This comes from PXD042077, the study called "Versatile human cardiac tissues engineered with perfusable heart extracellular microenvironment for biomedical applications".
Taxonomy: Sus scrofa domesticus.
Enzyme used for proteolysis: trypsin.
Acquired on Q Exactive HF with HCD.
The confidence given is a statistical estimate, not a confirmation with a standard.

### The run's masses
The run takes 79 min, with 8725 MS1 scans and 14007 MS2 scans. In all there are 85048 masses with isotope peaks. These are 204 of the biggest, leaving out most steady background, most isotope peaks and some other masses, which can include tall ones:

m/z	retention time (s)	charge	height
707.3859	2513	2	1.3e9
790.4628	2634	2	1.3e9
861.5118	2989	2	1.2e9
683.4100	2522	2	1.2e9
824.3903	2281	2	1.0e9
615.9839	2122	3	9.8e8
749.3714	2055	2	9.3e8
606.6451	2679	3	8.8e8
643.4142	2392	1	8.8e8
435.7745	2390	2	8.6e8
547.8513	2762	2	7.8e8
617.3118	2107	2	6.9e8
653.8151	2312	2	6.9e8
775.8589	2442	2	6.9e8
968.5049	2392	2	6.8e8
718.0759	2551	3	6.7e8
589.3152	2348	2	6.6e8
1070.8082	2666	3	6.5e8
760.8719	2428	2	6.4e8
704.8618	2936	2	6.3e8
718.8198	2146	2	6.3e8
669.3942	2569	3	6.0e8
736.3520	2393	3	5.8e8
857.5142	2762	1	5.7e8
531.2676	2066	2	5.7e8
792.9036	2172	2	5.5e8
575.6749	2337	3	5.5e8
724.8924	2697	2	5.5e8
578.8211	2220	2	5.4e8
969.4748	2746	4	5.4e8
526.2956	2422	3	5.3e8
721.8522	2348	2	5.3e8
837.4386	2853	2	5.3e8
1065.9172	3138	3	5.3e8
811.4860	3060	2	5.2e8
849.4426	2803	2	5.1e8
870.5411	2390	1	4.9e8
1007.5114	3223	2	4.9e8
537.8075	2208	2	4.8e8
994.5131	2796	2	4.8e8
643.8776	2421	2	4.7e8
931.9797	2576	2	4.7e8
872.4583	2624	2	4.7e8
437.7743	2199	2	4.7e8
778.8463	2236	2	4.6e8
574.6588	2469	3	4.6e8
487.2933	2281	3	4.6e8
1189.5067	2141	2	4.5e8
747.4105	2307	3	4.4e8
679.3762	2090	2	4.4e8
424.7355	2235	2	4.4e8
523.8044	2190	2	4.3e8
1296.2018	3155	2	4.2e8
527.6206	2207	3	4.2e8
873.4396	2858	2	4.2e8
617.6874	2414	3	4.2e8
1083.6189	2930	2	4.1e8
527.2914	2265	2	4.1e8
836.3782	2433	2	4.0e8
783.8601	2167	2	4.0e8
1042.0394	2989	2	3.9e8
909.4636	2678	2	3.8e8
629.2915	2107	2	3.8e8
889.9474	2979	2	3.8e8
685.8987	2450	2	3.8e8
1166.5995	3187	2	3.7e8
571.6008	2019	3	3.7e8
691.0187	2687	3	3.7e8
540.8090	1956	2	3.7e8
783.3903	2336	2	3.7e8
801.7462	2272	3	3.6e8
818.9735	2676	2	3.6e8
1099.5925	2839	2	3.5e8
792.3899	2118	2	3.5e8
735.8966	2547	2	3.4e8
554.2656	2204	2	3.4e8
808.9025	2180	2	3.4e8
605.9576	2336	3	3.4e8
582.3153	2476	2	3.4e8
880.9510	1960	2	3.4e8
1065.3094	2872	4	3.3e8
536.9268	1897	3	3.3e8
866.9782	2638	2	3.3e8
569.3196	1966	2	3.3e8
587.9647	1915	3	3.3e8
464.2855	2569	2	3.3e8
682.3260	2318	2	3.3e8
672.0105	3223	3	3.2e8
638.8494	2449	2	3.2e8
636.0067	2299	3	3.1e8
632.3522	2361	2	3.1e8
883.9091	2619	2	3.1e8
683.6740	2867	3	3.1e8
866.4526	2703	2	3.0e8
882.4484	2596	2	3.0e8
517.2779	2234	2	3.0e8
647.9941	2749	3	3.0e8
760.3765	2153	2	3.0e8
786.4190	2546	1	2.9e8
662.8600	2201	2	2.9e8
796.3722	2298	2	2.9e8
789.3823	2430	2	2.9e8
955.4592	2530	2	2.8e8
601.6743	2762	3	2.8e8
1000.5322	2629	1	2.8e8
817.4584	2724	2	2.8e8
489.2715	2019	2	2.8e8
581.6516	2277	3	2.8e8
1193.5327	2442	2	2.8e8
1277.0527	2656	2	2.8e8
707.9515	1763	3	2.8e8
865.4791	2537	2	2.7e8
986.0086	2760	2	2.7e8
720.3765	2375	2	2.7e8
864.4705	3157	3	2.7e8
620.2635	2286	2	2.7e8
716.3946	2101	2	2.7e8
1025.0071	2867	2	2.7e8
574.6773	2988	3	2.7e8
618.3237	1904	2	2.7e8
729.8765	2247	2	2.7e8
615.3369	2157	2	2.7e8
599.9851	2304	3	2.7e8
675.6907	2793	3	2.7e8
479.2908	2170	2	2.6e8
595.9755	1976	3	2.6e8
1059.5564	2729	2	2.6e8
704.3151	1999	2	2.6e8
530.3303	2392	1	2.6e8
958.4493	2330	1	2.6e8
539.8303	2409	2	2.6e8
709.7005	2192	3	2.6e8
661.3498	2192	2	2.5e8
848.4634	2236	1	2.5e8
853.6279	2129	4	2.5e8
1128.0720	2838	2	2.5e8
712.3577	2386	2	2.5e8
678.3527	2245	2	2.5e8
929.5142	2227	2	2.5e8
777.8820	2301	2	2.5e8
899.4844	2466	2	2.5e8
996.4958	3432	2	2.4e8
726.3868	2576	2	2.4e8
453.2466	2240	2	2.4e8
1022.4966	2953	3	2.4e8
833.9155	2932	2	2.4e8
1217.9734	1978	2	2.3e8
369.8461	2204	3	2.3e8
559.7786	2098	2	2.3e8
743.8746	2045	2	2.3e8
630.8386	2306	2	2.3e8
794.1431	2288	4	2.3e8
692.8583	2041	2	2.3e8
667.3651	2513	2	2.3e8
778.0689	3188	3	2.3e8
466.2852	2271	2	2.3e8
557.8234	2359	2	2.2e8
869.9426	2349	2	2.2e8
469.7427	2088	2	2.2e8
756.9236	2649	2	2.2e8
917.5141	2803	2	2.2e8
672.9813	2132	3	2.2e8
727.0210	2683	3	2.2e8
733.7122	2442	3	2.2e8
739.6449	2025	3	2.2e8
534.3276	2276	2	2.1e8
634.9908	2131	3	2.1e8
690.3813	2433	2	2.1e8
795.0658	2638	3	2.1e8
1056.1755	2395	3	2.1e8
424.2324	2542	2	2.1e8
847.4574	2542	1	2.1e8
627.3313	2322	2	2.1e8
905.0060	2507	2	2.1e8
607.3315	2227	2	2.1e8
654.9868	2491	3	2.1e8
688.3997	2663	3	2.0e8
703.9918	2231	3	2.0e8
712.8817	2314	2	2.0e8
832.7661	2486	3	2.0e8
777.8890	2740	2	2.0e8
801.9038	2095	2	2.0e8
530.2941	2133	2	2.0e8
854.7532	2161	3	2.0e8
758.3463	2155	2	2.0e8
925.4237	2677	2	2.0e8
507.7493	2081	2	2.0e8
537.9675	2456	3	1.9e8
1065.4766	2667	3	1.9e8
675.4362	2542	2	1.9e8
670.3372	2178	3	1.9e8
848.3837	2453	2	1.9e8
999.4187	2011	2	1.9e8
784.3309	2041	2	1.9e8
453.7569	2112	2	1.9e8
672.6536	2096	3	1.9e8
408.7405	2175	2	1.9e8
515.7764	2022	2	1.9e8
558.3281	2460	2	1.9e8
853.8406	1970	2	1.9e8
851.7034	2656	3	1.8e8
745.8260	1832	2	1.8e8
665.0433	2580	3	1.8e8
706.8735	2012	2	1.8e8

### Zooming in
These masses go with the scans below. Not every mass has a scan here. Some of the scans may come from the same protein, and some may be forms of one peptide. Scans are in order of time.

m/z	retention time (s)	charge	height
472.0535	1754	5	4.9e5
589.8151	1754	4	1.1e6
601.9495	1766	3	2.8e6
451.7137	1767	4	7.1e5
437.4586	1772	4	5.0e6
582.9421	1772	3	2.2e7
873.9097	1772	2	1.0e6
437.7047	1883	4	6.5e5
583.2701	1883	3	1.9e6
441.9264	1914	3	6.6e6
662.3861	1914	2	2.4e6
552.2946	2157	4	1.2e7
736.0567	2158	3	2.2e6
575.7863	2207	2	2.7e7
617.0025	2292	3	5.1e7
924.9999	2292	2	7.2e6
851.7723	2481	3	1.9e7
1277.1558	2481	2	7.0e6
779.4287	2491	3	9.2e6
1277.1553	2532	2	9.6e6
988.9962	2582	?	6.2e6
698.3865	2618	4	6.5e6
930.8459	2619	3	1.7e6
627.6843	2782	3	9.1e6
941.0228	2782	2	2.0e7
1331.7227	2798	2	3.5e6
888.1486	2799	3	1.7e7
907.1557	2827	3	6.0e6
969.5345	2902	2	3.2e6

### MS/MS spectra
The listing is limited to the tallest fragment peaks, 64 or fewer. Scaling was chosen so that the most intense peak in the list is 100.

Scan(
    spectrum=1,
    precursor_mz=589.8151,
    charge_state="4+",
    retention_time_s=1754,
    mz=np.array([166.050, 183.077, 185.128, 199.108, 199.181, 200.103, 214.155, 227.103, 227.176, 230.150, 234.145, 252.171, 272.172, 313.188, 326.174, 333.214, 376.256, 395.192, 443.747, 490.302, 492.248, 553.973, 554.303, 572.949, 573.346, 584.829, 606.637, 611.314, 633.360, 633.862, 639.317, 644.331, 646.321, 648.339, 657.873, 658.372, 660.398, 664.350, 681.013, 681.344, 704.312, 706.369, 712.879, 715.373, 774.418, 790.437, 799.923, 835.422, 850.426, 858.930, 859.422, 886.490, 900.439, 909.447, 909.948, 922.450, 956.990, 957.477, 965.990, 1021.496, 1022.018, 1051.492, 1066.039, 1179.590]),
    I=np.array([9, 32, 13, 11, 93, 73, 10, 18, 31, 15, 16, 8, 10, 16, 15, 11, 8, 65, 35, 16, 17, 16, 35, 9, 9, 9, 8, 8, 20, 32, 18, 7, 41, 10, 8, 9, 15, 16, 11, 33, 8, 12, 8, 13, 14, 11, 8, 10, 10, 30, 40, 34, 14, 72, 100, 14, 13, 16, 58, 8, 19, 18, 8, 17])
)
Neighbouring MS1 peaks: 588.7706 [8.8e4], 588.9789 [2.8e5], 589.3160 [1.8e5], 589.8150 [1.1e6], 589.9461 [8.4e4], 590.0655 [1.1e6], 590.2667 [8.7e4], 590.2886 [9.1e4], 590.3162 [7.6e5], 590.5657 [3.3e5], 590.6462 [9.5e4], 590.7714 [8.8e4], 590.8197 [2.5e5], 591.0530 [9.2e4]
Identified fragments: 376.256 (y3), 490.302 (y4), 706.369 (y6), 835.422 (y7), 922.450 (y8), 1051.492 (y9), 1179.590 (y10), 715.373 (y12^2), 858.930 (y15^2), 572.949 (y15^3), 909.447 (y16^2), 606.637 (y16^3), 965.990 (y17^2), 644.331 (y17^3), 227.176 (b2), 850.426 (y15-NH3^2), 900.439 (y16-H2O^2), 956.990 (y17-H2O^2), 957.477 (y17-NH3^2), 1021.496 (y18-NH3^2), 199.181 (a2), 313.188 (int(LAQ)), 909.948 (y16^2 iso1)
Proposed peptide: ILAQITGTEHLKESETDNTKK - confident
Source protein: PDZ and LIM domain 5 (PDLIM5, A0A8D1KNL1)

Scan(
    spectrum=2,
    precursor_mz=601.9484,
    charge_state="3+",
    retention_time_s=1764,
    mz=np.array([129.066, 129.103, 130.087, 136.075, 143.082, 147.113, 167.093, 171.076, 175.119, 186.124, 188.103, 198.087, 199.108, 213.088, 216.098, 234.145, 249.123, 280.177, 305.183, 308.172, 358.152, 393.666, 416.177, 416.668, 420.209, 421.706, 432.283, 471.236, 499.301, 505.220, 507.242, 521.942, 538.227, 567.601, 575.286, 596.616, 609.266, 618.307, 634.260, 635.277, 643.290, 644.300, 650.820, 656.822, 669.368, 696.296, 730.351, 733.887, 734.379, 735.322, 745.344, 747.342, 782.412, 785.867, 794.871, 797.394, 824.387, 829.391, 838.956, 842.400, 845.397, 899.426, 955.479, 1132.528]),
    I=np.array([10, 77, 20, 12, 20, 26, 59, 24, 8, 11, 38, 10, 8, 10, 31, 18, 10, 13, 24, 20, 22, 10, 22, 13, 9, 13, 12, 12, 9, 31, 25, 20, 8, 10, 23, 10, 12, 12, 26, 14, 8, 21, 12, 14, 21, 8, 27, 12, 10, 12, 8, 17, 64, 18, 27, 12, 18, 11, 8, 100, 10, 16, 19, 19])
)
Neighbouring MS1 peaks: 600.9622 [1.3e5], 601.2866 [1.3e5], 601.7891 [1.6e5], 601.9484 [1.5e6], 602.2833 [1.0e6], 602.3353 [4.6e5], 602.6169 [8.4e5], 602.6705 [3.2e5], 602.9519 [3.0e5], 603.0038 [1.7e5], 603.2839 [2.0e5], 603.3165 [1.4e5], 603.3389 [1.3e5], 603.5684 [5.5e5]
Identified fragments: 147.113 (y1), 234.145 (y2), 305.183 (y3), 420.209 (y4), 507.242 (y5), 644.300 (y6), 745.344 (y7), 842.400 (y8), 421.706 (y8^2), 955.479 (y9), 575.286 (y10^2), 656.822 (y11^2), 730.351 (y12^2), 794.871 (y13^2), 845.397 (y14^2), 216.098 (b2), 129.103 (y1-H2O), 130.087 (y1-NH3), 824.387 (y8-H2O), 1132.528 (y10-NH3), 785.867 (y13-H2O^2), 198.087 (b2-H2O), 416.177 (b6-H2O^2), 416.668 (b6-NH3^2), 188.103 (a2), 199.108 (int(PT)), 280.177 (int(H[Carbamidomethyl]I-CO)), 308.172 (int(H[Carbamidomethyl]I)), 358.152 (int(YH[Carbamidomethyl])), 471.236 (int(YH[Carbamidomethyl]I)), 505.220 (int(FYH[Carbamidomethyl])), 538.227 (int(PTHSD)), 609.266 (int(PTHSDA)), 618.307 (int(FYH[Carbamidomethyl]I)), 634.260 (int(EFYH[Carbamidomethyl])), 136.075 (immonium Y)
Proposed peptide: NTEFYH[Carbamidomethyl]IPTHSDASK - fairly confident
Source protein: PDZ and LIM domain 5 (PDLIM5, A0A8D1KNL1)

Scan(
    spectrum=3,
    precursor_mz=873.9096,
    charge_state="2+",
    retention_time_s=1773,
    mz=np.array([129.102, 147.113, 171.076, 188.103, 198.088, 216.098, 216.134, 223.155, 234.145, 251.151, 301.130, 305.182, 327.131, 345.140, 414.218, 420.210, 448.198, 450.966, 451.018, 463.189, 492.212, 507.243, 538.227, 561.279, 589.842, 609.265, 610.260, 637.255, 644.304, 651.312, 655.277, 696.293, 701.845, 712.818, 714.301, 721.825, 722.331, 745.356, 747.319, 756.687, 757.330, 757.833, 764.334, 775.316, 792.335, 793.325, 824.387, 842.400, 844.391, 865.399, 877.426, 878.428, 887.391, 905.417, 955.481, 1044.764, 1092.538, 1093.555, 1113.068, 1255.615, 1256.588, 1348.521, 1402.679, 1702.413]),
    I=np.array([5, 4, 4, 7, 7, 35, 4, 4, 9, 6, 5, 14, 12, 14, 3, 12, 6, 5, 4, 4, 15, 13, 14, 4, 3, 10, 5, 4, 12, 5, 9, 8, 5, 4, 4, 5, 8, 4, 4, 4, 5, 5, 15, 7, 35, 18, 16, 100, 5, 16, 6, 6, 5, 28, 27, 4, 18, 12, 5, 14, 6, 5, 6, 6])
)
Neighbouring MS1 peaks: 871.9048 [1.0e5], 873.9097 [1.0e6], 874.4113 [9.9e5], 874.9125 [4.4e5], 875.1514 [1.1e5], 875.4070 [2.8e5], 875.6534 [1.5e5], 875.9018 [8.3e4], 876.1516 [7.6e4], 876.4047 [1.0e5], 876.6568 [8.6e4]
Against scan 2, the neutral mass is about 57.02 Da lighter. Shared peaks include scan 2's y2, y3, y4, y5, y6, y7, y8 and y9. Shifted by that mass, divided by the ion's charge: that scan's y12^2 to 701.845.
Identified fragments: 147.113 (y1), 234.145 (y2), 305.182 (y3), 420.210 (y4), 507.243 (y5), 644.304 (y6), 745.356 (y7), 842.400 (y8), 955.481 (y9), 1092.538 (y10), 1255.615 (y11), 1402.679 (y12), 701.845 (y12^2), 216.098 (b2), 345.140 (b3), 492.212 (b4), 655.277 (b5), 792.335 (b6), 905.417 (b7), 721.825 (b12^2), 757.330 (b13^2), 129.102 (y1-H2O), 216.134 (y2-H2O), 824.387 (y8-H2O), 198.088 (b2-H2O), 327.131 (b3-H2O), 637.255 (b5-H2O), 775.316 (b6-NH3), 887.391 (b7-H2O), 712.818 (b12-H2O^2), 188.103 (a2), 764.334 (a6), 877.426 (a7), 865.399 (p-NH3^2), 223.155 (int(HI-CO)), 251.151 (int(HI)), 301.130 (int(YH)), 414.218 (int(YHI)), 448.198 (int(FYH)), 538.227 (int(PTHSD)), 609.265 (int(PTHSDA)), 722.331 (b12^2 iso1), 757.833 (b13^2 iso1), 878.428 (a7 iso1)
Proposed peptide: NTEFYHIPTHSDASK - confident
Source protein: PDZ and LIM domain 5 (PDLIM5, A0A8D1KNL1)

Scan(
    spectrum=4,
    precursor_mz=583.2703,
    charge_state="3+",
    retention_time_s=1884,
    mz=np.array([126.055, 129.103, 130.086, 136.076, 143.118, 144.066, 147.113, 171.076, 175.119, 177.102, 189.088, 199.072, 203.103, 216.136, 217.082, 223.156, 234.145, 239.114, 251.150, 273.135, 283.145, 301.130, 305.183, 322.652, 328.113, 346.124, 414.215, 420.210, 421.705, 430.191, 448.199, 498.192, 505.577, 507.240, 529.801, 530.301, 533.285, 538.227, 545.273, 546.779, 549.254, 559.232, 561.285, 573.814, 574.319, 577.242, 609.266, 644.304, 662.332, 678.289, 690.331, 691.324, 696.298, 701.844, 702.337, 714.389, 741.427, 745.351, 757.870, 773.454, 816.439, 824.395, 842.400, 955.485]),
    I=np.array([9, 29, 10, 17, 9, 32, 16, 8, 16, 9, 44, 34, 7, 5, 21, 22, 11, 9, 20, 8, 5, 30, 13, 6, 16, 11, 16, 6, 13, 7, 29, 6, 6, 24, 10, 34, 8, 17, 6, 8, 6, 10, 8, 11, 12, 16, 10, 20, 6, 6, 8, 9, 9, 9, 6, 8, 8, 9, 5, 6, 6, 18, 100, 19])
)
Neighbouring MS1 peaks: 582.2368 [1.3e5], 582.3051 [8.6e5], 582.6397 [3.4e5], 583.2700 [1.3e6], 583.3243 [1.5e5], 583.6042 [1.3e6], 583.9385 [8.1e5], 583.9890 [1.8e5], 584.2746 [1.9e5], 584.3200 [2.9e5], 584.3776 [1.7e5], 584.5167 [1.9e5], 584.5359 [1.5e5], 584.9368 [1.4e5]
Against scan 3, the neutral mass is about 0.98 Da heavier. The peaks in common include that scan's y3, y4, y5, y6, y7, y8, y9 and y12^2. Moved by the same mass: that scan's b2 to 217.082, b3 to 346.124.
Identified fragments: 147.113 (y1), 234.145 (y2), 305.183 (y3), 420.210 (y4), 507.240 (y5), 644.304 (y6), 322.652 (y6^2), 745.351 (y7), 842.400 (y8), 421.705 (y8^2), 955.485 (y9), 546.779 (y10^2), 701.844 (y12^2), 217.082 (b2), 346.124 (b3), 129.103 (y1-H2O), 130.086 (y1-NH3), 216.136 (y2-H2O), 824.395 (y8-H2O), 199.072 (b2-H2O), 328.113 (b3-H2O), 189.088 (a2), 223.156 (int(HI-CO)), 239.114 (int(TH)), 251.150 (int(HI)), 273.135 (int(YH-CO)), 301.130 (int(YH)), 414.215 (int(YHI)), 448.199 (int(FYH)), 538.227 (int(PTHSD)), 561.285 (int(FYHI)), 577.242 (int(EFYH)), 609.266 (int(PTHSDA)), 136.076 (immonium Y)
Proposed peptide: N[Deamidated]TEFYHIPTHSDASK - confident
Source protein: PDZ and LIM domain 5 (PDLIM5, A0A8D1KNL1)

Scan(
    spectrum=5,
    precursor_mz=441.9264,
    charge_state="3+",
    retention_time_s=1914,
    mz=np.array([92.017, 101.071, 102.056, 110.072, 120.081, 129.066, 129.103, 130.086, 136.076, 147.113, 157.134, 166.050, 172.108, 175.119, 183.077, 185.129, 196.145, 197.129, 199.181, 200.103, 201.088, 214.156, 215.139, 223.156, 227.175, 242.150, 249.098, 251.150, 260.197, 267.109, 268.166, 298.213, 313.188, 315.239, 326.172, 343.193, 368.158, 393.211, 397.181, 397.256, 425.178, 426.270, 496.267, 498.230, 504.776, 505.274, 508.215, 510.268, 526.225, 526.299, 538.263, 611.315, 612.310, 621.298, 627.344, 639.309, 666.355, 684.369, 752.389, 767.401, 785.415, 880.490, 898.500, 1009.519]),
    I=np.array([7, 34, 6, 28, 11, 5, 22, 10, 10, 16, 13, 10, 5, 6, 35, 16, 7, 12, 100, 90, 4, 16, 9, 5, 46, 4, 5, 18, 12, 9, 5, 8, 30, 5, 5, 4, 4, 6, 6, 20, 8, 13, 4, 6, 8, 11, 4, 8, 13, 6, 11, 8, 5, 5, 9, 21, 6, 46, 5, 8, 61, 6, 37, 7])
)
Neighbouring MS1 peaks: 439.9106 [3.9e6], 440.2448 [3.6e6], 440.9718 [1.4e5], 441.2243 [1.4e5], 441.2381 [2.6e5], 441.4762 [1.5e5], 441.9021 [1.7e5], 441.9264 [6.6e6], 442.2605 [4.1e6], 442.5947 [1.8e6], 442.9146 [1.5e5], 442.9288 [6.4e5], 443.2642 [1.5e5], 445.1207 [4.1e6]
Against scan 1, this peptide measures about 1032.47 Da lighter. Recurring here: that scan's b2. Moved by the same mass, divided by the ion's charge: scan 1's y10 to 147.113 (y1 here), y16^2 to 393.211 (y7^2 here).
Identified fragments: 147.113 (y1), 260.197 (y2), 397.256 (y3), 526.299 (y4), 627.344 (y5), 684.369 (y6), 785.415 (y7), 393.211 (y7^2), 898.500 (y8), 227.175 (b2), 298.213 (b3), 426.270 (b4), 129.103 (y1-H2O), 130.086 (y1-NH3), 666.355 (y6-H2O), 767.401 (y7-H2O), 880.490 (y8-H2O), 504.776 (y9-H2O^2), 505.274 (y9-NH3^2), 199.181 (a2), 157.134 (int(LA-CO)), 172.108 (int(AQ-CO)), 185.129 (int(LA)), 197.129 (int(IT-H2O)), 200.103 (int(AQ)), 214.156 (int(QI-CO)), 215.139 (int(IT)), 223.156 (int(HL-CO)), 242.150 (int(QI)), 249.098 (int(EH-H2O)), 251.150 (int(HL)), 267.109 (int(EH)), 313.188 (int(LAQ)), 368.158 (int(TEH)), 425.178 (int(GTEH)), 101.071 (immonium Q), 102.056 (immonium E), 110.072 (immonium H)
Proposed peptide: ILAQITGTEHLK - confident
Source protein: PDZ and LIM domain 5 (PDLIM5, A0A8D1KNL1)

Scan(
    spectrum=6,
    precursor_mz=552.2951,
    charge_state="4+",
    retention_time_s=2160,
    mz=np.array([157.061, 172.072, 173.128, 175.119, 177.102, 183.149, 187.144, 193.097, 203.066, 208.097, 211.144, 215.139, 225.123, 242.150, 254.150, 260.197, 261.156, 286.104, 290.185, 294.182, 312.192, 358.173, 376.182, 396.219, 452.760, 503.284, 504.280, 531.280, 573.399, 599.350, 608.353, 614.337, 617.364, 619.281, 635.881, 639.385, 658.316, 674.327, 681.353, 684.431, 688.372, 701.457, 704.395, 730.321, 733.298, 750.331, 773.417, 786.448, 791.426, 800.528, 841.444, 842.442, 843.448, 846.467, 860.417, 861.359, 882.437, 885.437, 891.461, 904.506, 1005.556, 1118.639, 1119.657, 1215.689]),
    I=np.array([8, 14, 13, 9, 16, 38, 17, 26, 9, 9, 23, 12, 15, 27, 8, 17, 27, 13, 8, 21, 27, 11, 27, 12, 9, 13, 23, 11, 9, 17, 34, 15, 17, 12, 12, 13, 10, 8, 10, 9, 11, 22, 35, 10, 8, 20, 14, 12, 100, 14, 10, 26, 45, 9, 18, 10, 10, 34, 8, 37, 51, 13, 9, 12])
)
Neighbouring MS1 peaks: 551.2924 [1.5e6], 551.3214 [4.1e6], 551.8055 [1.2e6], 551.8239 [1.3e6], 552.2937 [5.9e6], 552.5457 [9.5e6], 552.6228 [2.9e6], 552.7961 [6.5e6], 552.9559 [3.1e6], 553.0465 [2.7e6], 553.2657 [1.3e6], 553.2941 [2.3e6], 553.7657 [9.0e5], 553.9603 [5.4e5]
Identified fragments: 261.156 (y3), 376.182 (y4), 504.280 (y5), 617.364 (y6), 704.395 (y7), 791.426 (y8), 396.219 (y8^2), 904.506 (y9), 452.760 (y9^2), 1005.556 (y10), 503.284 (y10^2), 1118.639 (y11), 1215.689 (y12), 608.353 (y12^2), 242.150 (b2), 860.417 (b8), 358.173 (y4-H2O), 599.350 (y6-H2O), 773.417 (y8-H2O), 225.123 (b2-NH3), 183.149 (int(PL-CO)), 187.144 (int(LT-CO)), 211.144 (int(PL)), 215.139 (int(LT)), 294.182 (int(PLT-H2O)), 312.192 (int(PLT))
Proposed peptide: LQGGKDFNMPLTISSLKDGGK - confident
Source protein: PDZ and LIM domain 5 (PDLIM5, A0A8D1KNL1)

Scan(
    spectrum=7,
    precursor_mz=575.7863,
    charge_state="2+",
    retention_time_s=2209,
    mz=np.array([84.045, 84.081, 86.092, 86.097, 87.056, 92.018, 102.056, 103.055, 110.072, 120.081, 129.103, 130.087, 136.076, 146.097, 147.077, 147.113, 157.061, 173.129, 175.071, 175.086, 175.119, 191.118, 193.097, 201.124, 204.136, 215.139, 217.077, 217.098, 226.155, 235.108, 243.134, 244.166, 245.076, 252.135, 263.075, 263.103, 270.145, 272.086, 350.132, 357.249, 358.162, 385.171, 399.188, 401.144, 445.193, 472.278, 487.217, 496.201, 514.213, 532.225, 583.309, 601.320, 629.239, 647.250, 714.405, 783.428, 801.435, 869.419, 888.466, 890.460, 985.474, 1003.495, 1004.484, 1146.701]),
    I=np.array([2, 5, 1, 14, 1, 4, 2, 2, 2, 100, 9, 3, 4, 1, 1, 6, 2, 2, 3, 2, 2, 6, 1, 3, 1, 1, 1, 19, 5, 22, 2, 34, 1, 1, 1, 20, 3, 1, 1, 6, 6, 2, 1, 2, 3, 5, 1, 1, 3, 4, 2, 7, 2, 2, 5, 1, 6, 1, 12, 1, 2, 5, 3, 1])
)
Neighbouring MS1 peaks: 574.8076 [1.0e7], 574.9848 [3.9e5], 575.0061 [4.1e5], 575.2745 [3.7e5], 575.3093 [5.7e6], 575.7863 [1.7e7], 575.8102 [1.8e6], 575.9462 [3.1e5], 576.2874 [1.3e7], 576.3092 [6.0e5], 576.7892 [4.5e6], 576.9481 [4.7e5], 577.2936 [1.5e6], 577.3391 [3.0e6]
Identified fragments: 147.113 (y1), 244.166 (y2), 357.249 (y3), 472.278 (y4), 601.320 (y5), 714.405 (y6), 801.435 (y7), 888.466 (y8), 1003.495 (y9), 263.103 (b2), 350.132 (b3), 129.103 (y1-H2O), 130.087 (y1-NH3), 226.155 (y2-H2O), 583.309 (y5-H2O), 783.428 (y7-H2O), 985.474 (y9-H2O), 235.108 (a2), 147.077 (int(SS-CO)), 157.061 (int(SS-H2O)), 173.129 (int(SL-CO)), 175.071 (int(SS)), 201.124 (int(SL)), 215.139 (int(LE-CO)), 243.134 (int(LE)), 245.076 (int(ED)), 358.162 (int(LED)), 445.193 (int(SLED)), 84.045 (immonium E-H2O), 84.081 (immonium K-NH3), 86.097 (immonium L/I), 102.056 (immonium E), 120.081 (immonium F)
Proposed peptide: FDSSLEDLPK - confident
Source protein: PDZ and LIM domain 5 (PDLIM5, A0A8D1KNL1)

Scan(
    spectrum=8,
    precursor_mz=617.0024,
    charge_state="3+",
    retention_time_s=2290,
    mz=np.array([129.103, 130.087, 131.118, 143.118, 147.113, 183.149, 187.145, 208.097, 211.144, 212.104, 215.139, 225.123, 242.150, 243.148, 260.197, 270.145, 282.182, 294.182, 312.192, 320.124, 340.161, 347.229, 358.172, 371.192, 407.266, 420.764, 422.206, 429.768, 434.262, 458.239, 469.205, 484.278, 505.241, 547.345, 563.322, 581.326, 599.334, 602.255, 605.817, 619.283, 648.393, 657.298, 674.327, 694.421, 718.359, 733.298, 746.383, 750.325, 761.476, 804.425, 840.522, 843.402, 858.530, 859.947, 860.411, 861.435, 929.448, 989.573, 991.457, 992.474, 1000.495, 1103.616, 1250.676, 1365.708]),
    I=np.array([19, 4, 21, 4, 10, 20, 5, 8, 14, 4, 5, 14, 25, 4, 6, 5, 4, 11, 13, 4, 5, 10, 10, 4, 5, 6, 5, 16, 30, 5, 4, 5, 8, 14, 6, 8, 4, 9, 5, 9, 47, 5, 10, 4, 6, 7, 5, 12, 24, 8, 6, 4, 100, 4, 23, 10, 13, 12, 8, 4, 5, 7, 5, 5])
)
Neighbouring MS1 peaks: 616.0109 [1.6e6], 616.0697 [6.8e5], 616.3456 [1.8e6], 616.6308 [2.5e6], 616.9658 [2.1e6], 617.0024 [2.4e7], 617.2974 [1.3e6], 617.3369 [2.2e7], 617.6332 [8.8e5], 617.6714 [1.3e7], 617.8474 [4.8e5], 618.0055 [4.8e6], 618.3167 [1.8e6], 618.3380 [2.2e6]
Against scan 6, this peptide measures about 357.17 Da lighter. Recurring here: scan 6's b2. Moved by the same mass: that scan's y5 to 147.113 (y1 here), y6 to 260.197 (y2 here), y7 to 347.229 (y3 here), y8 to 434.262 (y4 here), y9 to 547.345 (y5 here).
Identified fragments: 147.113 (y1), 260.197 (y2), 347.229 (y3), 434.262 (y4), 547.345 (y5), 648.393 (y6), 761.476 (y7), 858.530 (y8), 429.768 (y8^2), 989.573 (y9), 1103.616 (y10), 1250.676 (y11), 1365.708 (y12), 804.425 (y15^2), 242.150 (b2), 746.383 (b7), 991.457 (b9), 129.103 (y1-H2O), 130.087 (y1-NH3), 840.522 (y8-H2O), 420.764 (y8-H2O^2), 859.947 (y16-NH3^2), 225.123 (b2-NH3), 843.402 (b8-NH3), 422.206 (b8-NH3^2), 183.149 (int(PL-CO)), 187.145 (int(LT-CO)), 211.144 (int(PL)), 215.139 (int(LT)), 243.148 (int(GGK)), 294.182 (int(PLT-H2O)), 312.192 (int(PLT)), 358.172 (int(GGKD)), 505.241 (int(KDFN))
Proposed peptide: LQGGKDFNMPLTISSLK - confident
Source protein: PDZ and LIM domain 5 (PDLIM5, A0A8D1KNL1)

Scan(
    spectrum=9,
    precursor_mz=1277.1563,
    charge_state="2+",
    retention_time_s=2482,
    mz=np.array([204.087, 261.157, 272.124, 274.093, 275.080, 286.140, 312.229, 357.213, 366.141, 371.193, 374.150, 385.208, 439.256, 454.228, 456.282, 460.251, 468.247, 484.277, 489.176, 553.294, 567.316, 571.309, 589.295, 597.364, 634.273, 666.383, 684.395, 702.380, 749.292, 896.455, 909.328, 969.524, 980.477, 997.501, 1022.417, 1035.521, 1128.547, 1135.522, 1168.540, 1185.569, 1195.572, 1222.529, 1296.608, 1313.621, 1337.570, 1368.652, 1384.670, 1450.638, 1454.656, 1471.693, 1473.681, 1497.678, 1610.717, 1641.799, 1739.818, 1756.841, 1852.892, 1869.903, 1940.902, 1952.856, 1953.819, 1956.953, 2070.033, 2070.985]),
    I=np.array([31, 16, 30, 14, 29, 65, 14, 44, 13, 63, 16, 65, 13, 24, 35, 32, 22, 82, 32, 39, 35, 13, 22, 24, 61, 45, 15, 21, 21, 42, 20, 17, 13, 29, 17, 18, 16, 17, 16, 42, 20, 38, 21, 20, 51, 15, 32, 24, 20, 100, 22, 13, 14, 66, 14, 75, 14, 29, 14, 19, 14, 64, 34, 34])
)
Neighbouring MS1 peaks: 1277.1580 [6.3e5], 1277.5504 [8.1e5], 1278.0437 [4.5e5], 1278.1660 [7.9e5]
Identified fragments: 261.157 (y2), 460.251 (y4), 589.295 (y5), 702.380 (y6), 896.455 (y7), 997.501 (y8), 1128.547 (y9), 1185.569 (y10), 1313.621 (y11), 1384.670 (y12), 1471.693 (y13), 1641.799 (y15), 1756.841 (y16), 1869.903 (y17), 1956.953 (y18), 2070.033 (y19), 1035.521 (y19^2), 286.140 (b3), 385.208 (b4), 484.277 (b5), 597.364 (b6), 684.395 (b7), 969.524 (b10), 980.477 (y8-NH3), 1168.540 (y10-NH3), 1296.608 (y11-NH3), 1454.656 (y13-NH3), 1739.818 (y16-NH3), 1852.892 (y17-NH3), 666.383 (b7-H2O), 1195.572 (b23-NH3^2), 357.213 (a4), 456.282 (a5), 272.124 (int(GDV)), 312.229 (int(VVL)), 371.193 (int(GDVV))
Proposed peptide: IGDVVLSIDGISAQGMTH[Carbamidomethyl]LEAQNK - fairly confident
Source protein: PDZ and LIM domain 5 (PDLIM5, A0A8D1KNL1)

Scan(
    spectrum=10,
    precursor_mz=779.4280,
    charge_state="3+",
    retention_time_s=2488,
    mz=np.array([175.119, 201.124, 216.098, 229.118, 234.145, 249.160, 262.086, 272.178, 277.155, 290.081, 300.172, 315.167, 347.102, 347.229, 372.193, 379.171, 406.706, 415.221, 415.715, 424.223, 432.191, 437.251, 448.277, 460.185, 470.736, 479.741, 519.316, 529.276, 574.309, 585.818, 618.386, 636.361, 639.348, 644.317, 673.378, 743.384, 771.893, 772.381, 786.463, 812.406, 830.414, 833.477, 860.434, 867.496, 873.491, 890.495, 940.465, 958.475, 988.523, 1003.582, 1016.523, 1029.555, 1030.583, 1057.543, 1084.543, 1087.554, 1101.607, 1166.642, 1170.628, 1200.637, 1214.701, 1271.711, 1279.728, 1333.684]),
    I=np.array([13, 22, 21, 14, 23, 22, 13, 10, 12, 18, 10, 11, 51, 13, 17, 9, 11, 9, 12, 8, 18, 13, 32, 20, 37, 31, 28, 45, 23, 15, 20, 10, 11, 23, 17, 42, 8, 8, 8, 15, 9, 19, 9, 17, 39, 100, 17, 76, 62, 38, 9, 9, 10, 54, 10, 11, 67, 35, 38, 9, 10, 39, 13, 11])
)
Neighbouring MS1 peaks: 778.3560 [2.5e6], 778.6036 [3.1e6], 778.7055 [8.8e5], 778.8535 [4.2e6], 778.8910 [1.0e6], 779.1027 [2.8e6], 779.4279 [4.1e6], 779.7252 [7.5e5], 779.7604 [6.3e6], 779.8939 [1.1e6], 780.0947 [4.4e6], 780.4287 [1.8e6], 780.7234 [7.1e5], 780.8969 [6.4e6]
Identified fragments: 234.145 (y2), 347.229 (y3), 448.277 (y4), 519.316 (y5), 618.386 (y6), 833.477 (y8), 890.495 (y9), 1003.582 (y10), 1166.642 (y11), 1279.728 (y12), 379.171 (b4), 644.317 (b7), 743.384 (b8), 372.193 (b8^2), 830.414 (b9), 415.715 (b9^2), 958.475 (b10), 479.741 (b10^2), 1057.543 (b11), 529.276 (b11^2), 1170.628 (b12), 585.818 (b12^2), 1333.684 (b13), 873.491 (y17-H2O^2), 812.406 (b9-H2O), 406.706 (b9-H2O^2), 940.465 (b10-H2O), 470.736 (b10-H2O^2), 1029.555 (a11), 201.124 (int(LS)), 216.098 (int(SQ)), 249.160 (int(LY-CO)), 277.155 (int(LY)), 315.167 (int(VSQ))
Proposed peptide: SGPHPPAVSQVLYLGSQVATLSK - confident
Source protein: PDZ and LIM domain 5 (PDLIM5, A0A8D1KNL1)

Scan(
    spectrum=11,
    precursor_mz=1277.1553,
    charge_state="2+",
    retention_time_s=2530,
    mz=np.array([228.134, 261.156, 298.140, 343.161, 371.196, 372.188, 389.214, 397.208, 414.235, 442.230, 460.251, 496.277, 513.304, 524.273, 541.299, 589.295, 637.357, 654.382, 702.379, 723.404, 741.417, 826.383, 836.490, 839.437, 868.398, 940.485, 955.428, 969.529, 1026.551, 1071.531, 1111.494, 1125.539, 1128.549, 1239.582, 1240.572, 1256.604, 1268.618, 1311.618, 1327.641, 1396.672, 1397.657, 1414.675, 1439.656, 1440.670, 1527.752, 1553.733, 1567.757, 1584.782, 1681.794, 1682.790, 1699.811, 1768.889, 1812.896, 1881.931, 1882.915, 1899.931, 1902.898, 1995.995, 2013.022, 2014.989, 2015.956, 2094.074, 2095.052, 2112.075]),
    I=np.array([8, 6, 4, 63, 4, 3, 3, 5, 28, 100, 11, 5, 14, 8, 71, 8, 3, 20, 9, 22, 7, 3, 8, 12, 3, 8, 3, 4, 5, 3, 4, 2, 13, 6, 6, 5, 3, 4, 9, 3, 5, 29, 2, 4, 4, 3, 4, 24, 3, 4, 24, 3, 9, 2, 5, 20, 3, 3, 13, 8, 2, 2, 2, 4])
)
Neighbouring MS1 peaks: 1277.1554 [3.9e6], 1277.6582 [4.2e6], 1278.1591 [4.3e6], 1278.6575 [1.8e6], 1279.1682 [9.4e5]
The same precursor as scan 9. A modification may sit on another residue here, which would move the fragments between the two sites. Shared peaks include that scan's y2, y4, y5 and y6.
Identified fragments: 261.156 (y2), 389.214 (y3), 460.251 (y4), 589.295 (y5), 702.379 (y6), 839.437 (y7), 940.485 (y8), 1071.531 (y9), 1128.549 (y10), 1256.604 (y11), 1327.641 (y12), 1414.675 (y13), 1527.752 (y14), 1584.782 (y15), 1699.811 (y16), 1812.896 (y17), 1899.931 (y18), 2013.022 (y19), 2112.075 (y20), 228.134 (b2), 343.161 (b3), 442.230 (b4), 541.299 (b5), 654.382 (b6), 741.417 (b7), 969.529 (b9), 1026.551 (b10), 372.188 (y3-NH3), 1239.582 (y11-NH3), 1396.672 (y13-H2O), 1397.657 (y13-NH3), 1567.757 (y15-NH3), 1681.794 (y16-H2O), 1682.790 (y16-NH3), 1995.995 (y19-NH3), 2095.052 (y20-NH3), 723.404 (b7-H2O), 836.490 (b8-H2O), 414.235 (a4), 513.304 (a5), 371.196 (int(GDVV))
Proposed peptide: [Carbamidomethyl]-IGDVVLSIDGISAQGMTHLEAQNK - leaning
Source protein: PDZ and LIM domain 5 (PDLIM5, A0A8D1KNL1), if the peptide is right

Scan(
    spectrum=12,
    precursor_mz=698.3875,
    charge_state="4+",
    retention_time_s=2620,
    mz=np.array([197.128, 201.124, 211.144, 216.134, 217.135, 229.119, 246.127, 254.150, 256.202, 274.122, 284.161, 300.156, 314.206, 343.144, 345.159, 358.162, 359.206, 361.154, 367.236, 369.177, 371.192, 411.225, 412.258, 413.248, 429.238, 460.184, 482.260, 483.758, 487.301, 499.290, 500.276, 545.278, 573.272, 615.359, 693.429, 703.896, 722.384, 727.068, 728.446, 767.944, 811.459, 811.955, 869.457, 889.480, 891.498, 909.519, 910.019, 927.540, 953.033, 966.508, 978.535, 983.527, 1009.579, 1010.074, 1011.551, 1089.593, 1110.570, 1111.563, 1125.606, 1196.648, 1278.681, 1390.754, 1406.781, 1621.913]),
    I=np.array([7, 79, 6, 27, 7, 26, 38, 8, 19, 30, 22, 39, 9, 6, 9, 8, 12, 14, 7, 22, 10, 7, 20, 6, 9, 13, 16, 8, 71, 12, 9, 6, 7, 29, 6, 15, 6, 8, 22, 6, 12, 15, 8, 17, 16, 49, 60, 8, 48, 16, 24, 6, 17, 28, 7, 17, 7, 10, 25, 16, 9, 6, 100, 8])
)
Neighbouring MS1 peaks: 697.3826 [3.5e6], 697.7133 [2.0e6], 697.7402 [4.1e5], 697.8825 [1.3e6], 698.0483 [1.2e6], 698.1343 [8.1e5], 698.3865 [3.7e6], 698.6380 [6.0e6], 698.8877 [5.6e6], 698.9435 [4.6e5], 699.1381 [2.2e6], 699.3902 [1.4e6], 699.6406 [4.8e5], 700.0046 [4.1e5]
Identified fragments: 487.301 (y4), 615.359 (y5), 728.446 (y6), 891.498 (y7), 978.535 (y8), 1125.606 (y9), 1196.648 (y10), 1406.781 (y12), 703.896 (y12^2), 767.944 (y13^2), 1621.913 (y14), 811.459 (y14^2), 909.519 (y16^2), 953.033 (y17^2), 1009.579 (y18^2), 1089.593 (y19^2), 201.124 (b2), 314.206 (b3), 429.238 (b4), 500.276 (b5), 411.225 (b4-H2O), 482.260 (b5-H2O), 197.128 (int(PV)), 211.144 (int(PL)), 216.134 (int(SK)), 246.127 (int(LC[Carbamidomethyl]-CO)), 274.122 (int(LC[Carbamidomethyl])), 284.161 (int(SPV)), 300.156 (int(LDA)), 343.144 (int(C[Carbamidomethyl]IS-H2O)), 345.159 (int(ALC[Carbamidomethyl])), 361.154 (int(C[Carbamidomethyl]IS)), 371.192 (int(SPVS)), 412.258 (int(PVSK)), 217.135 (int(SK) iso1), 811.955 (y14^2 iso1), 910.019 (y16^2 iso1), 1010.074 (y18^2 iso1)
Proposed peptide: SLLDALC[Carbamidomethyl]ISPVSKPLAFSYLQPSRK - confident
Source protein: PDZ and LIM domain 5 (PDLIM5, A0A8D1KNL1)
Another precursor seems to contribute: DIEIKPSVELPFNTFNVK [z=3] - 229.119 (b2), 358.162 (b3), 722.384 (y6), 869.457 (y7), 966.508 (y8)

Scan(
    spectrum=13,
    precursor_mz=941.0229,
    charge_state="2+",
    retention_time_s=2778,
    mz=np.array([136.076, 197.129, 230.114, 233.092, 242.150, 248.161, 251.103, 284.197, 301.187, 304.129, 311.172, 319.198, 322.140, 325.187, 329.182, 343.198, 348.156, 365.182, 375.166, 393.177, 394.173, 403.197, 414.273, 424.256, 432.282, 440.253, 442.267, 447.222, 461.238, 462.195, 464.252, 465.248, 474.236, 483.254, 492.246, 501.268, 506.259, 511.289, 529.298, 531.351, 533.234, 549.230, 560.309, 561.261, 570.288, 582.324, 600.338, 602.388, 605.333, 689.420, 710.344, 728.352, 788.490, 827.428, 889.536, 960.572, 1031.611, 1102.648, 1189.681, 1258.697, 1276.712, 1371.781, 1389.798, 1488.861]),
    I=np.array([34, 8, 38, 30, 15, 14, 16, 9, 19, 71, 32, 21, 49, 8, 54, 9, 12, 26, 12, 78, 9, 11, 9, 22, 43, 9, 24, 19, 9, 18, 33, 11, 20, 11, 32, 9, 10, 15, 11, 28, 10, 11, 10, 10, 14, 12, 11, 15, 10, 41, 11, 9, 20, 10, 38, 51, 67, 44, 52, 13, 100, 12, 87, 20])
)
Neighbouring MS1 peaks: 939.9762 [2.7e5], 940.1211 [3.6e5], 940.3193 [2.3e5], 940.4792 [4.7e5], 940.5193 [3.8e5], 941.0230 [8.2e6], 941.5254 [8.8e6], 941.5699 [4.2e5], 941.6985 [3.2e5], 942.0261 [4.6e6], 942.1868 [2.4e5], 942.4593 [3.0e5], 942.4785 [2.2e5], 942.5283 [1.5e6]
Identified fragments: 248.161 (y2), 319.198 (y3), 432.282 (y4), 531.351 (y5), 602.388 (y6), 689.420 (y7), 788.490 (y8), 889.536 (y9), 960.572 (y10), 1031.611 (y11), 1102.648 (y12), 1189.681 (y13), 1276.712 (y14), 1389.798 (y15), 1488.861 (y16), 251.103 (b2), 322.140 (b3), 393.177 (b4), 492.246 (b5), 605.333 (b6), 301.187 (y3-H2O), 414.273 (y4-H2O), 1258.697 (y14-H2O), 1371.781 (y15-H2O), 233.092 (b2-H2O), 304.129 (b3-H2O), 375.166 (b4-H2O), 474.236 (b5-H2O), 365.182 (a4), 464.252 (a5), 230.114 (int(SAA)), 242.150 (int(AAV)), 284.197 (int(AVL)), 329.182 (int(SAAV)), 343.198 (int(AATV)), 136.076 (immonium Y)
Proposed peptide: YSAAVLSSAAATVSAVLATK - confident
Source protein: PDZ and LIM domain 5 (PDLIM5, A0A8D1KNL1)

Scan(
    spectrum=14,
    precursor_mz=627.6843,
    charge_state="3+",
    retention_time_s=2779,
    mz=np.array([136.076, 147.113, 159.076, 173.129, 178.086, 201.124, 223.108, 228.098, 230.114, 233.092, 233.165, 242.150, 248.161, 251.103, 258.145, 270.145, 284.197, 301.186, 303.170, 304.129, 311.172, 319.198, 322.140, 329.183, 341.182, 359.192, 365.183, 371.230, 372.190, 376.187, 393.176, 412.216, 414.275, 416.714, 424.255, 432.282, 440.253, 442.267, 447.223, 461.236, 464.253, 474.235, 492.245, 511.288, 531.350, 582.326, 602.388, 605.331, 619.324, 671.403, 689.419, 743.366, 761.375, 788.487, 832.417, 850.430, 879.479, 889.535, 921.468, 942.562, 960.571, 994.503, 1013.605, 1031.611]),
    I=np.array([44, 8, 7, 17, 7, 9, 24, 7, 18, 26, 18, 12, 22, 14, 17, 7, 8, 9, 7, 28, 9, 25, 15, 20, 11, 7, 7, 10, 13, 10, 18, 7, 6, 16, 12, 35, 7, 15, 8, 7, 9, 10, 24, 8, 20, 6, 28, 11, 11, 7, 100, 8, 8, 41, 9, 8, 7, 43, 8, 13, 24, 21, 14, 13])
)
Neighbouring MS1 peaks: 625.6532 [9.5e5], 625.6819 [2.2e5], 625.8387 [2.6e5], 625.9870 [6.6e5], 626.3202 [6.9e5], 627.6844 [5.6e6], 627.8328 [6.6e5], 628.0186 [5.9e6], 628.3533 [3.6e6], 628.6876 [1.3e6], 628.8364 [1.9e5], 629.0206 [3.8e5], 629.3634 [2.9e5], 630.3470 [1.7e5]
The same neutral mass as scan 13, at another charge and at about the same time. Shared peaks include that scan's y4, y5, y6, y7, y8, y9, y10 and y11.
Identified fragments: 147.113 (y1), 248.161 (y2), 319.198 (y3), 432.282 (y4), 531.350 (y5), 602.388 (y6), 689.419 (y7), 788.487 (y8), 889.535 (y9), 960.571 (y10), 1031.611 (y11), 251.103 (b2), 322.140 (b3), 393.176 (b4), 492.245 (b5), 605.331 (b6), 850.430 (b9), 921.468 (b10), 301.186 (y3-H2O), 414.275 (y4-H2O), 671.403 (y7-H2O), 942.562 (y10-H2O), 1013.605 (y11-H2O), 233.092 (b2-H2O), 304.129 (b3-H2O), 474.235 (b5-H2O), 832.417 (b9-H2O), 223.108 (a2), 365.183 (a4), 464.253 (a5), 159.076 (int(SA)), 173.129 (int(LS-CO)), 201.124 (int(LS)), 230.114 (int(SAA)), 242.150 (int(AAV)), 258.145 (int(VSA)), 284.197 (int(AVL)), 329.183 (int(SAAV)), 359.192 (int(LSSA)), 371.230 (int(AVLS)), 136.076 (immonium Y)
Proposed peptide: YSAAVLSSAAATVSAVLATK - confident
Source protein: PDZ and LIM domain 5 (PDLIM5, A0A8D1KNL1)

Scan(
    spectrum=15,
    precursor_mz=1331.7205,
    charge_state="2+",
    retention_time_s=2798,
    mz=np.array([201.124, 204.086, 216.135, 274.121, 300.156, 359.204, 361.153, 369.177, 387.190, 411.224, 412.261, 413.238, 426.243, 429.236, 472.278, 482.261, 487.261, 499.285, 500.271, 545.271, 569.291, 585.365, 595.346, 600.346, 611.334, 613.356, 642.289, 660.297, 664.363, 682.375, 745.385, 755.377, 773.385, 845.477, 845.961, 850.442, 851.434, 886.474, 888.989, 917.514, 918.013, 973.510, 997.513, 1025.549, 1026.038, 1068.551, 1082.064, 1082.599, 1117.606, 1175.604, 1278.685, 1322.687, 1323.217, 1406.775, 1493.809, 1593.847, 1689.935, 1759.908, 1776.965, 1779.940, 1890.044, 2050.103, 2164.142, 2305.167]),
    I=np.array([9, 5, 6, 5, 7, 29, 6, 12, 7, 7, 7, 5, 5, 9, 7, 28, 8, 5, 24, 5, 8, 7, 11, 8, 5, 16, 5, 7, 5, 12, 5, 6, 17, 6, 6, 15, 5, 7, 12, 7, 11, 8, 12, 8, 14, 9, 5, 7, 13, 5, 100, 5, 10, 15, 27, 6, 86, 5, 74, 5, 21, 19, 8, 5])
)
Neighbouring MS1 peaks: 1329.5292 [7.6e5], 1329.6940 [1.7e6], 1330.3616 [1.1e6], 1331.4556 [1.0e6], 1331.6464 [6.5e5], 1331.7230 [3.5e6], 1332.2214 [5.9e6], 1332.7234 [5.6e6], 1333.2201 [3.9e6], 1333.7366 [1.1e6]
Compared with scan 12, this peptide measures about 128.09 Da lighter. Recurring here: that scan's b2, b4 and b5. Shifted by that mass: scan 12's y4 to 359.204 (y3 here), y5 to 487.261 (y4 here), y6 to 600.346 (y5 here), y8 to 850.442 (y7 here), y9 to 997.513 (y8 here).
Identified fragments: 359.204 (y3), 487.261 (y4), 600.346 (y5), 850.442 (y7), 997.513 (y8), 1068.551 (y9), 1278.685 (y11), 1406.775 (y12), 1493.809 (y13), 1689.935 (y15), 845.477 (y15^2), 1776.965 (y16), 888.989 (y16^2), 1890.044 (y17), 2050.103 (y18), 1025.549 (y18^2), 1117.606 (y20^2), 201.124 (b2), 429.236 (b4), 500.271 (b5), 613.356 (b6), 773.385 (b7), 886.474 (b8), 973.510 (b9), 1759.908 (y16-NH3), 411.224 (b4-H2O), 482.261 (b5-H2O), 595.346 (b6-H2O), 755.377 (b7-H2O), 472.278 (a5), 585.365 (a6), 1323.217 (p-NH3^2), 216.135 (int(SK)), 274.121 (int(LC[Carbamidomethyl])), 300.156 (int(LDA)), 361.153 (int(C[Carbamidomethyl]IS)), 413.238 (int(LLDA))
Proposed peptide: SLLDALC[Carbamidomethyl]ISPVSKPLAFSYLQPSR - confident
Source protein: PDZ and LIM domain 5 (PDLIM5, A0A8D1KNL1)

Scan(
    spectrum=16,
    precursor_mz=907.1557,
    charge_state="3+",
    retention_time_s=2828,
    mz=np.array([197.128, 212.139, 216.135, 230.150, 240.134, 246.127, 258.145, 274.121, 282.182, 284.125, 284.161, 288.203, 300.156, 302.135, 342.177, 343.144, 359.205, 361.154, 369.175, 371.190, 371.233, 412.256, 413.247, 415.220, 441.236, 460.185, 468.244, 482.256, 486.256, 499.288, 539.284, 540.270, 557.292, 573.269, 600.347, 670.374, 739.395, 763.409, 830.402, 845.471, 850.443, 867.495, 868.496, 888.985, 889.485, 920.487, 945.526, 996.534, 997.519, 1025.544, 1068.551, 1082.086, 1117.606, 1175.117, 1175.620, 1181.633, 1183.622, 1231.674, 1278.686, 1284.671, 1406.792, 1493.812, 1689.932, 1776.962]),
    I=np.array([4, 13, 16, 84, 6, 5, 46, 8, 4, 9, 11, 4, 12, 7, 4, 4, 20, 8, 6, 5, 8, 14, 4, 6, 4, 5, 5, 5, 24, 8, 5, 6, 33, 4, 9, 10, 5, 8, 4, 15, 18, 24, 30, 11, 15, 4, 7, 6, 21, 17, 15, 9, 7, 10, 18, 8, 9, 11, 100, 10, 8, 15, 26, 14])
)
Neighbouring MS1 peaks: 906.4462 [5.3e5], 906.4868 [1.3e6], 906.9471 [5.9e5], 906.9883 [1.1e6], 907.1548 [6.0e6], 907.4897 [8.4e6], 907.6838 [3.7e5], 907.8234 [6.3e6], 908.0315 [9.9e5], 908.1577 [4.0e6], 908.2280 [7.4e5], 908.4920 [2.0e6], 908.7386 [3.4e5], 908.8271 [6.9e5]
Against scan 15, the neutral mass is about 57.02 Da heavier. The peaks in common include scan 15's y12, y13, y15, y15^2, y16, y16^2, y18^2 and y20^2. Shifted by that mass: scan 15's b2 to 258.145, b4 to 486.256, b5 to 557.292, b6 to 670.374, b7 to 830.402.
Identified fragments: 359.205 (y3), 600.347 (y5), 763.409 (y6), 850.443 (y7), 997.519 (y8), 1068.551 (y9), 1181.633 (y10), 1278.686 (y11), 1406.792 (y12), 1493.812 (y13), 1689.932 (y15), 845.471 (y15^2), 1776.962 (y16), 888.985 (y16^2), 945.526 (y17^2), 1025.544 (y18^2), 1082.086 (y19^2), 1117.606 (y20^2), 1175.117 (y21^2), 258.145 (b2), 371.233 (b3), 486.256 (b4), 557.292 (b5), 670.374 (b6), 830.402 (b7), 342.177 (y3-NH3), 240.134 (b2-H2O), 468.244 (b4-H2O), 539.284 (b5-H2O), 230.150 (a2), 197.128 (int(PV)), 216.135 (int(SK)), 246.127 (int(LC[Carbamidomethyl]-CO)), 274.121 (int(LC[Carbamidomethyl])), 282.182 (int(PLA)), 284.161 (int(SPV)), 300.156 (int(LDA)), 343.144 (int(C[Carbamidomethyl]IS-H2O)), 361.154 (int(C[Carbamidomethyl]IS)), 412.256 (int(PVSK)), 460.185 (int(DALC[Carbamidomethyl])), 889.485 (y16^2 iso1), 1175.620 (y21^2 iso1)
Proposed peptide: [Carbamidomethyl]-SLLDALC[Carbamidomethyl]ISPVSKPLAFSYLQPSR - leaning
Source protein: PDZ and LIM domain 5 (PDLIM5, A0A8D1KNL1), if the peptide is right

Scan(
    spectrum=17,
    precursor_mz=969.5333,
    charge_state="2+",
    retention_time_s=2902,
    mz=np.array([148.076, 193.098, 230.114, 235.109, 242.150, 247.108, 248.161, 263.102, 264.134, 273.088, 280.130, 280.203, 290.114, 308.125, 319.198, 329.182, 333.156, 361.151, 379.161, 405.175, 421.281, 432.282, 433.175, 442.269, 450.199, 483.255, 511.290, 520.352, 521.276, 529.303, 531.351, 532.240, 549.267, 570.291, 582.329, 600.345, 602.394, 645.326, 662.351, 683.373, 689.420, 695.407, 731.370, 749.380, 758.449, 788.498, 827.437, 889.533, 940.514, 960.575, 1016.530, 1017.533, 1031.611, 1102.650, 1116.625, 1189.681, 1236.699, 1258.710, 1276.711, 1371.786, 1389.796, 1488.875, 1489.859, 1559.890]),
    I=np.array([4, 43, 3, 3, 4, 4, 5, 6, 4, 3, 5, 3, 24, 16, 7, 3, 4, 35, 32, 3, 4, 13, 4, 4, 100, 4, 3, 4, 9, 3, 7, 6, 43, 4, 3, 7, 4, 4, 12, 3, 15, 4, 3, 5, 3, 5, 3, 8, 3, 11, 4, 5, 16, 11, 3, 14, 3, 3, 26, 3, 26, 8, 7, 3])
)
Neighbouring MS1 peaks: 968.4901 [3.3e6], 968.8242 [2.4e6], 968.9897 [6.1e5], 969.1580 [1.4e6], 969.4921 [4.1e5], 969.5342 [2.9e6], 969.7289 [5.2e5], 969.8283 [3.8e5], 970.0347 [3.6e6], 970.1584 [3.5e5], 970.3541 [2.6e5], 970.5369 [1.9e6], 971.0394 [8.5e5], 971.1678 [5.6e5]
Against scan 13, this peptide measures about 57.02 Da heavier. The peaks in common include that scan's y9, y10, y11, y12, y13, y14, y15 and y16. Moved by the same mass: scan 13's b2 to 308.125, b3 to 379.161, b4 to 450.199, b5 to 549.267, b6 to 662.351.
Identified fragments: 248.161 (y2), 319.198 (y3), 432.282 (y4), 531.351 (y5), 602.394 (y6), 689.420 (y7), 889.533 (y9), 960.575 (y10), 1031.611 (y11), 1102.650 (y12), 1189.681 (y13), 1276.711 (y14), 1389.796 (y15), 695.407 (y15^2), 1488.875 (y16), 1559.890 (y17), 308.125 (b2), 379.161 (b3), 450.199 (b4), 549.267 (b5), 662.351 (b6), 749.380 (b7), 1258.710 (y14-H2O), 1371.786 (y15-H2O), 290.114 (b2-H2O), 361.151 (b3-H2O), 731.370 (b7-H2O), 193.098 (a1), 280.130 (a2), 521.276 (a5), 230.114 (int(SAA)), 242.150 (int(AAV)), 329.182 (int(SAAV))
Proposed peptide: [Carbamidomethyl]-YSAAVLSSAAATVSAVLATK - leaning
Source protein: PDZ and LIM domain 5 (PDLIM5, A0A8D1KNL1), if the peptide is right

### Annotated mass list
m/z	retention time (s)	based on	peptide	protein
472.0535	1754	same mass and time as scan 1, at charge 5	ILAQITGTEHLKESETDNTKK	PDLIM5
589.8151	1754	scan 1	ILAQITGTEHLKESETDNTKK	PDLIM5
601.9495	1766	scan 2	NTEFYH[Carbamidomethyl]IPTHSDASK	PDLIM5
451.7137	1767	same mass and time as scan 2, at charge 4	NTEFYH[Carbamidomethyl]IPTHSDASK	PDLIM5
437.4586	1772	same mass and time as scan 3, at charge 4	NTEFYHIPTHSDASK	PDLIM5
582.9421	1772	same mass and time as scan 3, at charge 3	NTEFYHIPTHSDASK	PDLIM5
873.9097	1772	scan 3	NTEFYHIPTHSDASK	PDLIM5
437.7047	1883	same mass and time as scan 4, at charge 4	N[Deamidated]TEFYHIPTHSDASK	PDLIM5
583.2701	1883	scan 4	N[Deamidated]TEFYHIPTHSDASK	PDLIM5
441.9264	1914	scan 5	ILAQITGTEHLK	PDLIM5
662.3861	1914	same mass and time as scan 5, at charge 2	ILAQITGTEHLK	PDLIM5
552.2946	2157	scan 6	LQGGKDFNMPLTISSLKDGGK	PDLIM5
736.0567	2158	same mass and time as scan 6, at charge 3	LQGGKDFNMPLTISSLKDGGK	PDLIM5
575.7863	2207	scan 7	FDSSLEDLPK	PDLIM5
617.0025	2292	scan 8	LQGGKDFNMPLTISSLK	PDLIM5
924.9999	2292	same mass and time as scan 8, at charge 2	LQGGKDFNMPLTISSLK	PDLIM5
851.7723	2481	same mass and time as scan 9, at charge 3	IGDVVLSIDGISAQGMTH[Carbamidomethyl]LEAQNK	PDLIM5
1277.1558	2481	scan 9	IGDVVLSIDGISAQGMTH[Carbamidomethyl]LEAQNK	PDLIM5
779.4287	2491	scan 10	SGPHPPAVSQVLYLGSQVATLSK	PDLIM5
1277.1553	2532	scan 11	[Carbamidomethyl]-IGDVVLSIDGISAQGMTHLEAQNK (uncertain)	PDLIM5, if the peptide is right
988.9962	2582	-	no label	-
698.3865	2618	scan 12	SLLDALC[Carbamidomethyl]ISPVSKPLAFSYLQPSRK	PDLIM5
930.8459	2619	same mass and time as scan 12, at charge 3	SLLDALC[Carbamidomethyl]ISPVSKPLAFSYLQPSRK	PDLIM5
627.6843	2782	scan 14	YSAAVLSSAAATVSAVLATK	PDLIM5
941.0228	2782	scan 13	YSAAVLSSAAATVSAVLATK	PDLIM5
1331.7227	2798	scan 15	SLLDALC[Carbamidomethyl]ISPVSKPLAFSYLQPSR	PDLIM5
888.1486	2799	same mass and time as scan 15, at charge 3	SLLDALC[Carbamidomethyl]ISPVSKPLAFSYLQPSR	PDLIM5
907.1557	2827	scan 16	[Carbamidomethyl]-SLLDALC[Carbamidomethyl]ISPVSKPLAFSYLQPSR (uncertain)	PDLIM5, if the peptide is right
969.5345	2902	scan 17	[Carbamidomethyl]-YSAAVLSSAAATVSAVLATK (uncertain)	PDLIM5, if the peptide is right

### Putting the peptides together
- Scans 1, 2, 3, 4, 5, 6, 7, 8, 9, 10, 12, 13, 14 and 15: 11 peptides of PDZ and LIM domain 5 (PDLIM5, A0A8D1KNL1). These scans cover residues 18-38, 46-69, 149-163, 187-207, 210-242, 273-292 and 303-327 of its 626 residues. Scans 11, 16 and 17 may belong here too.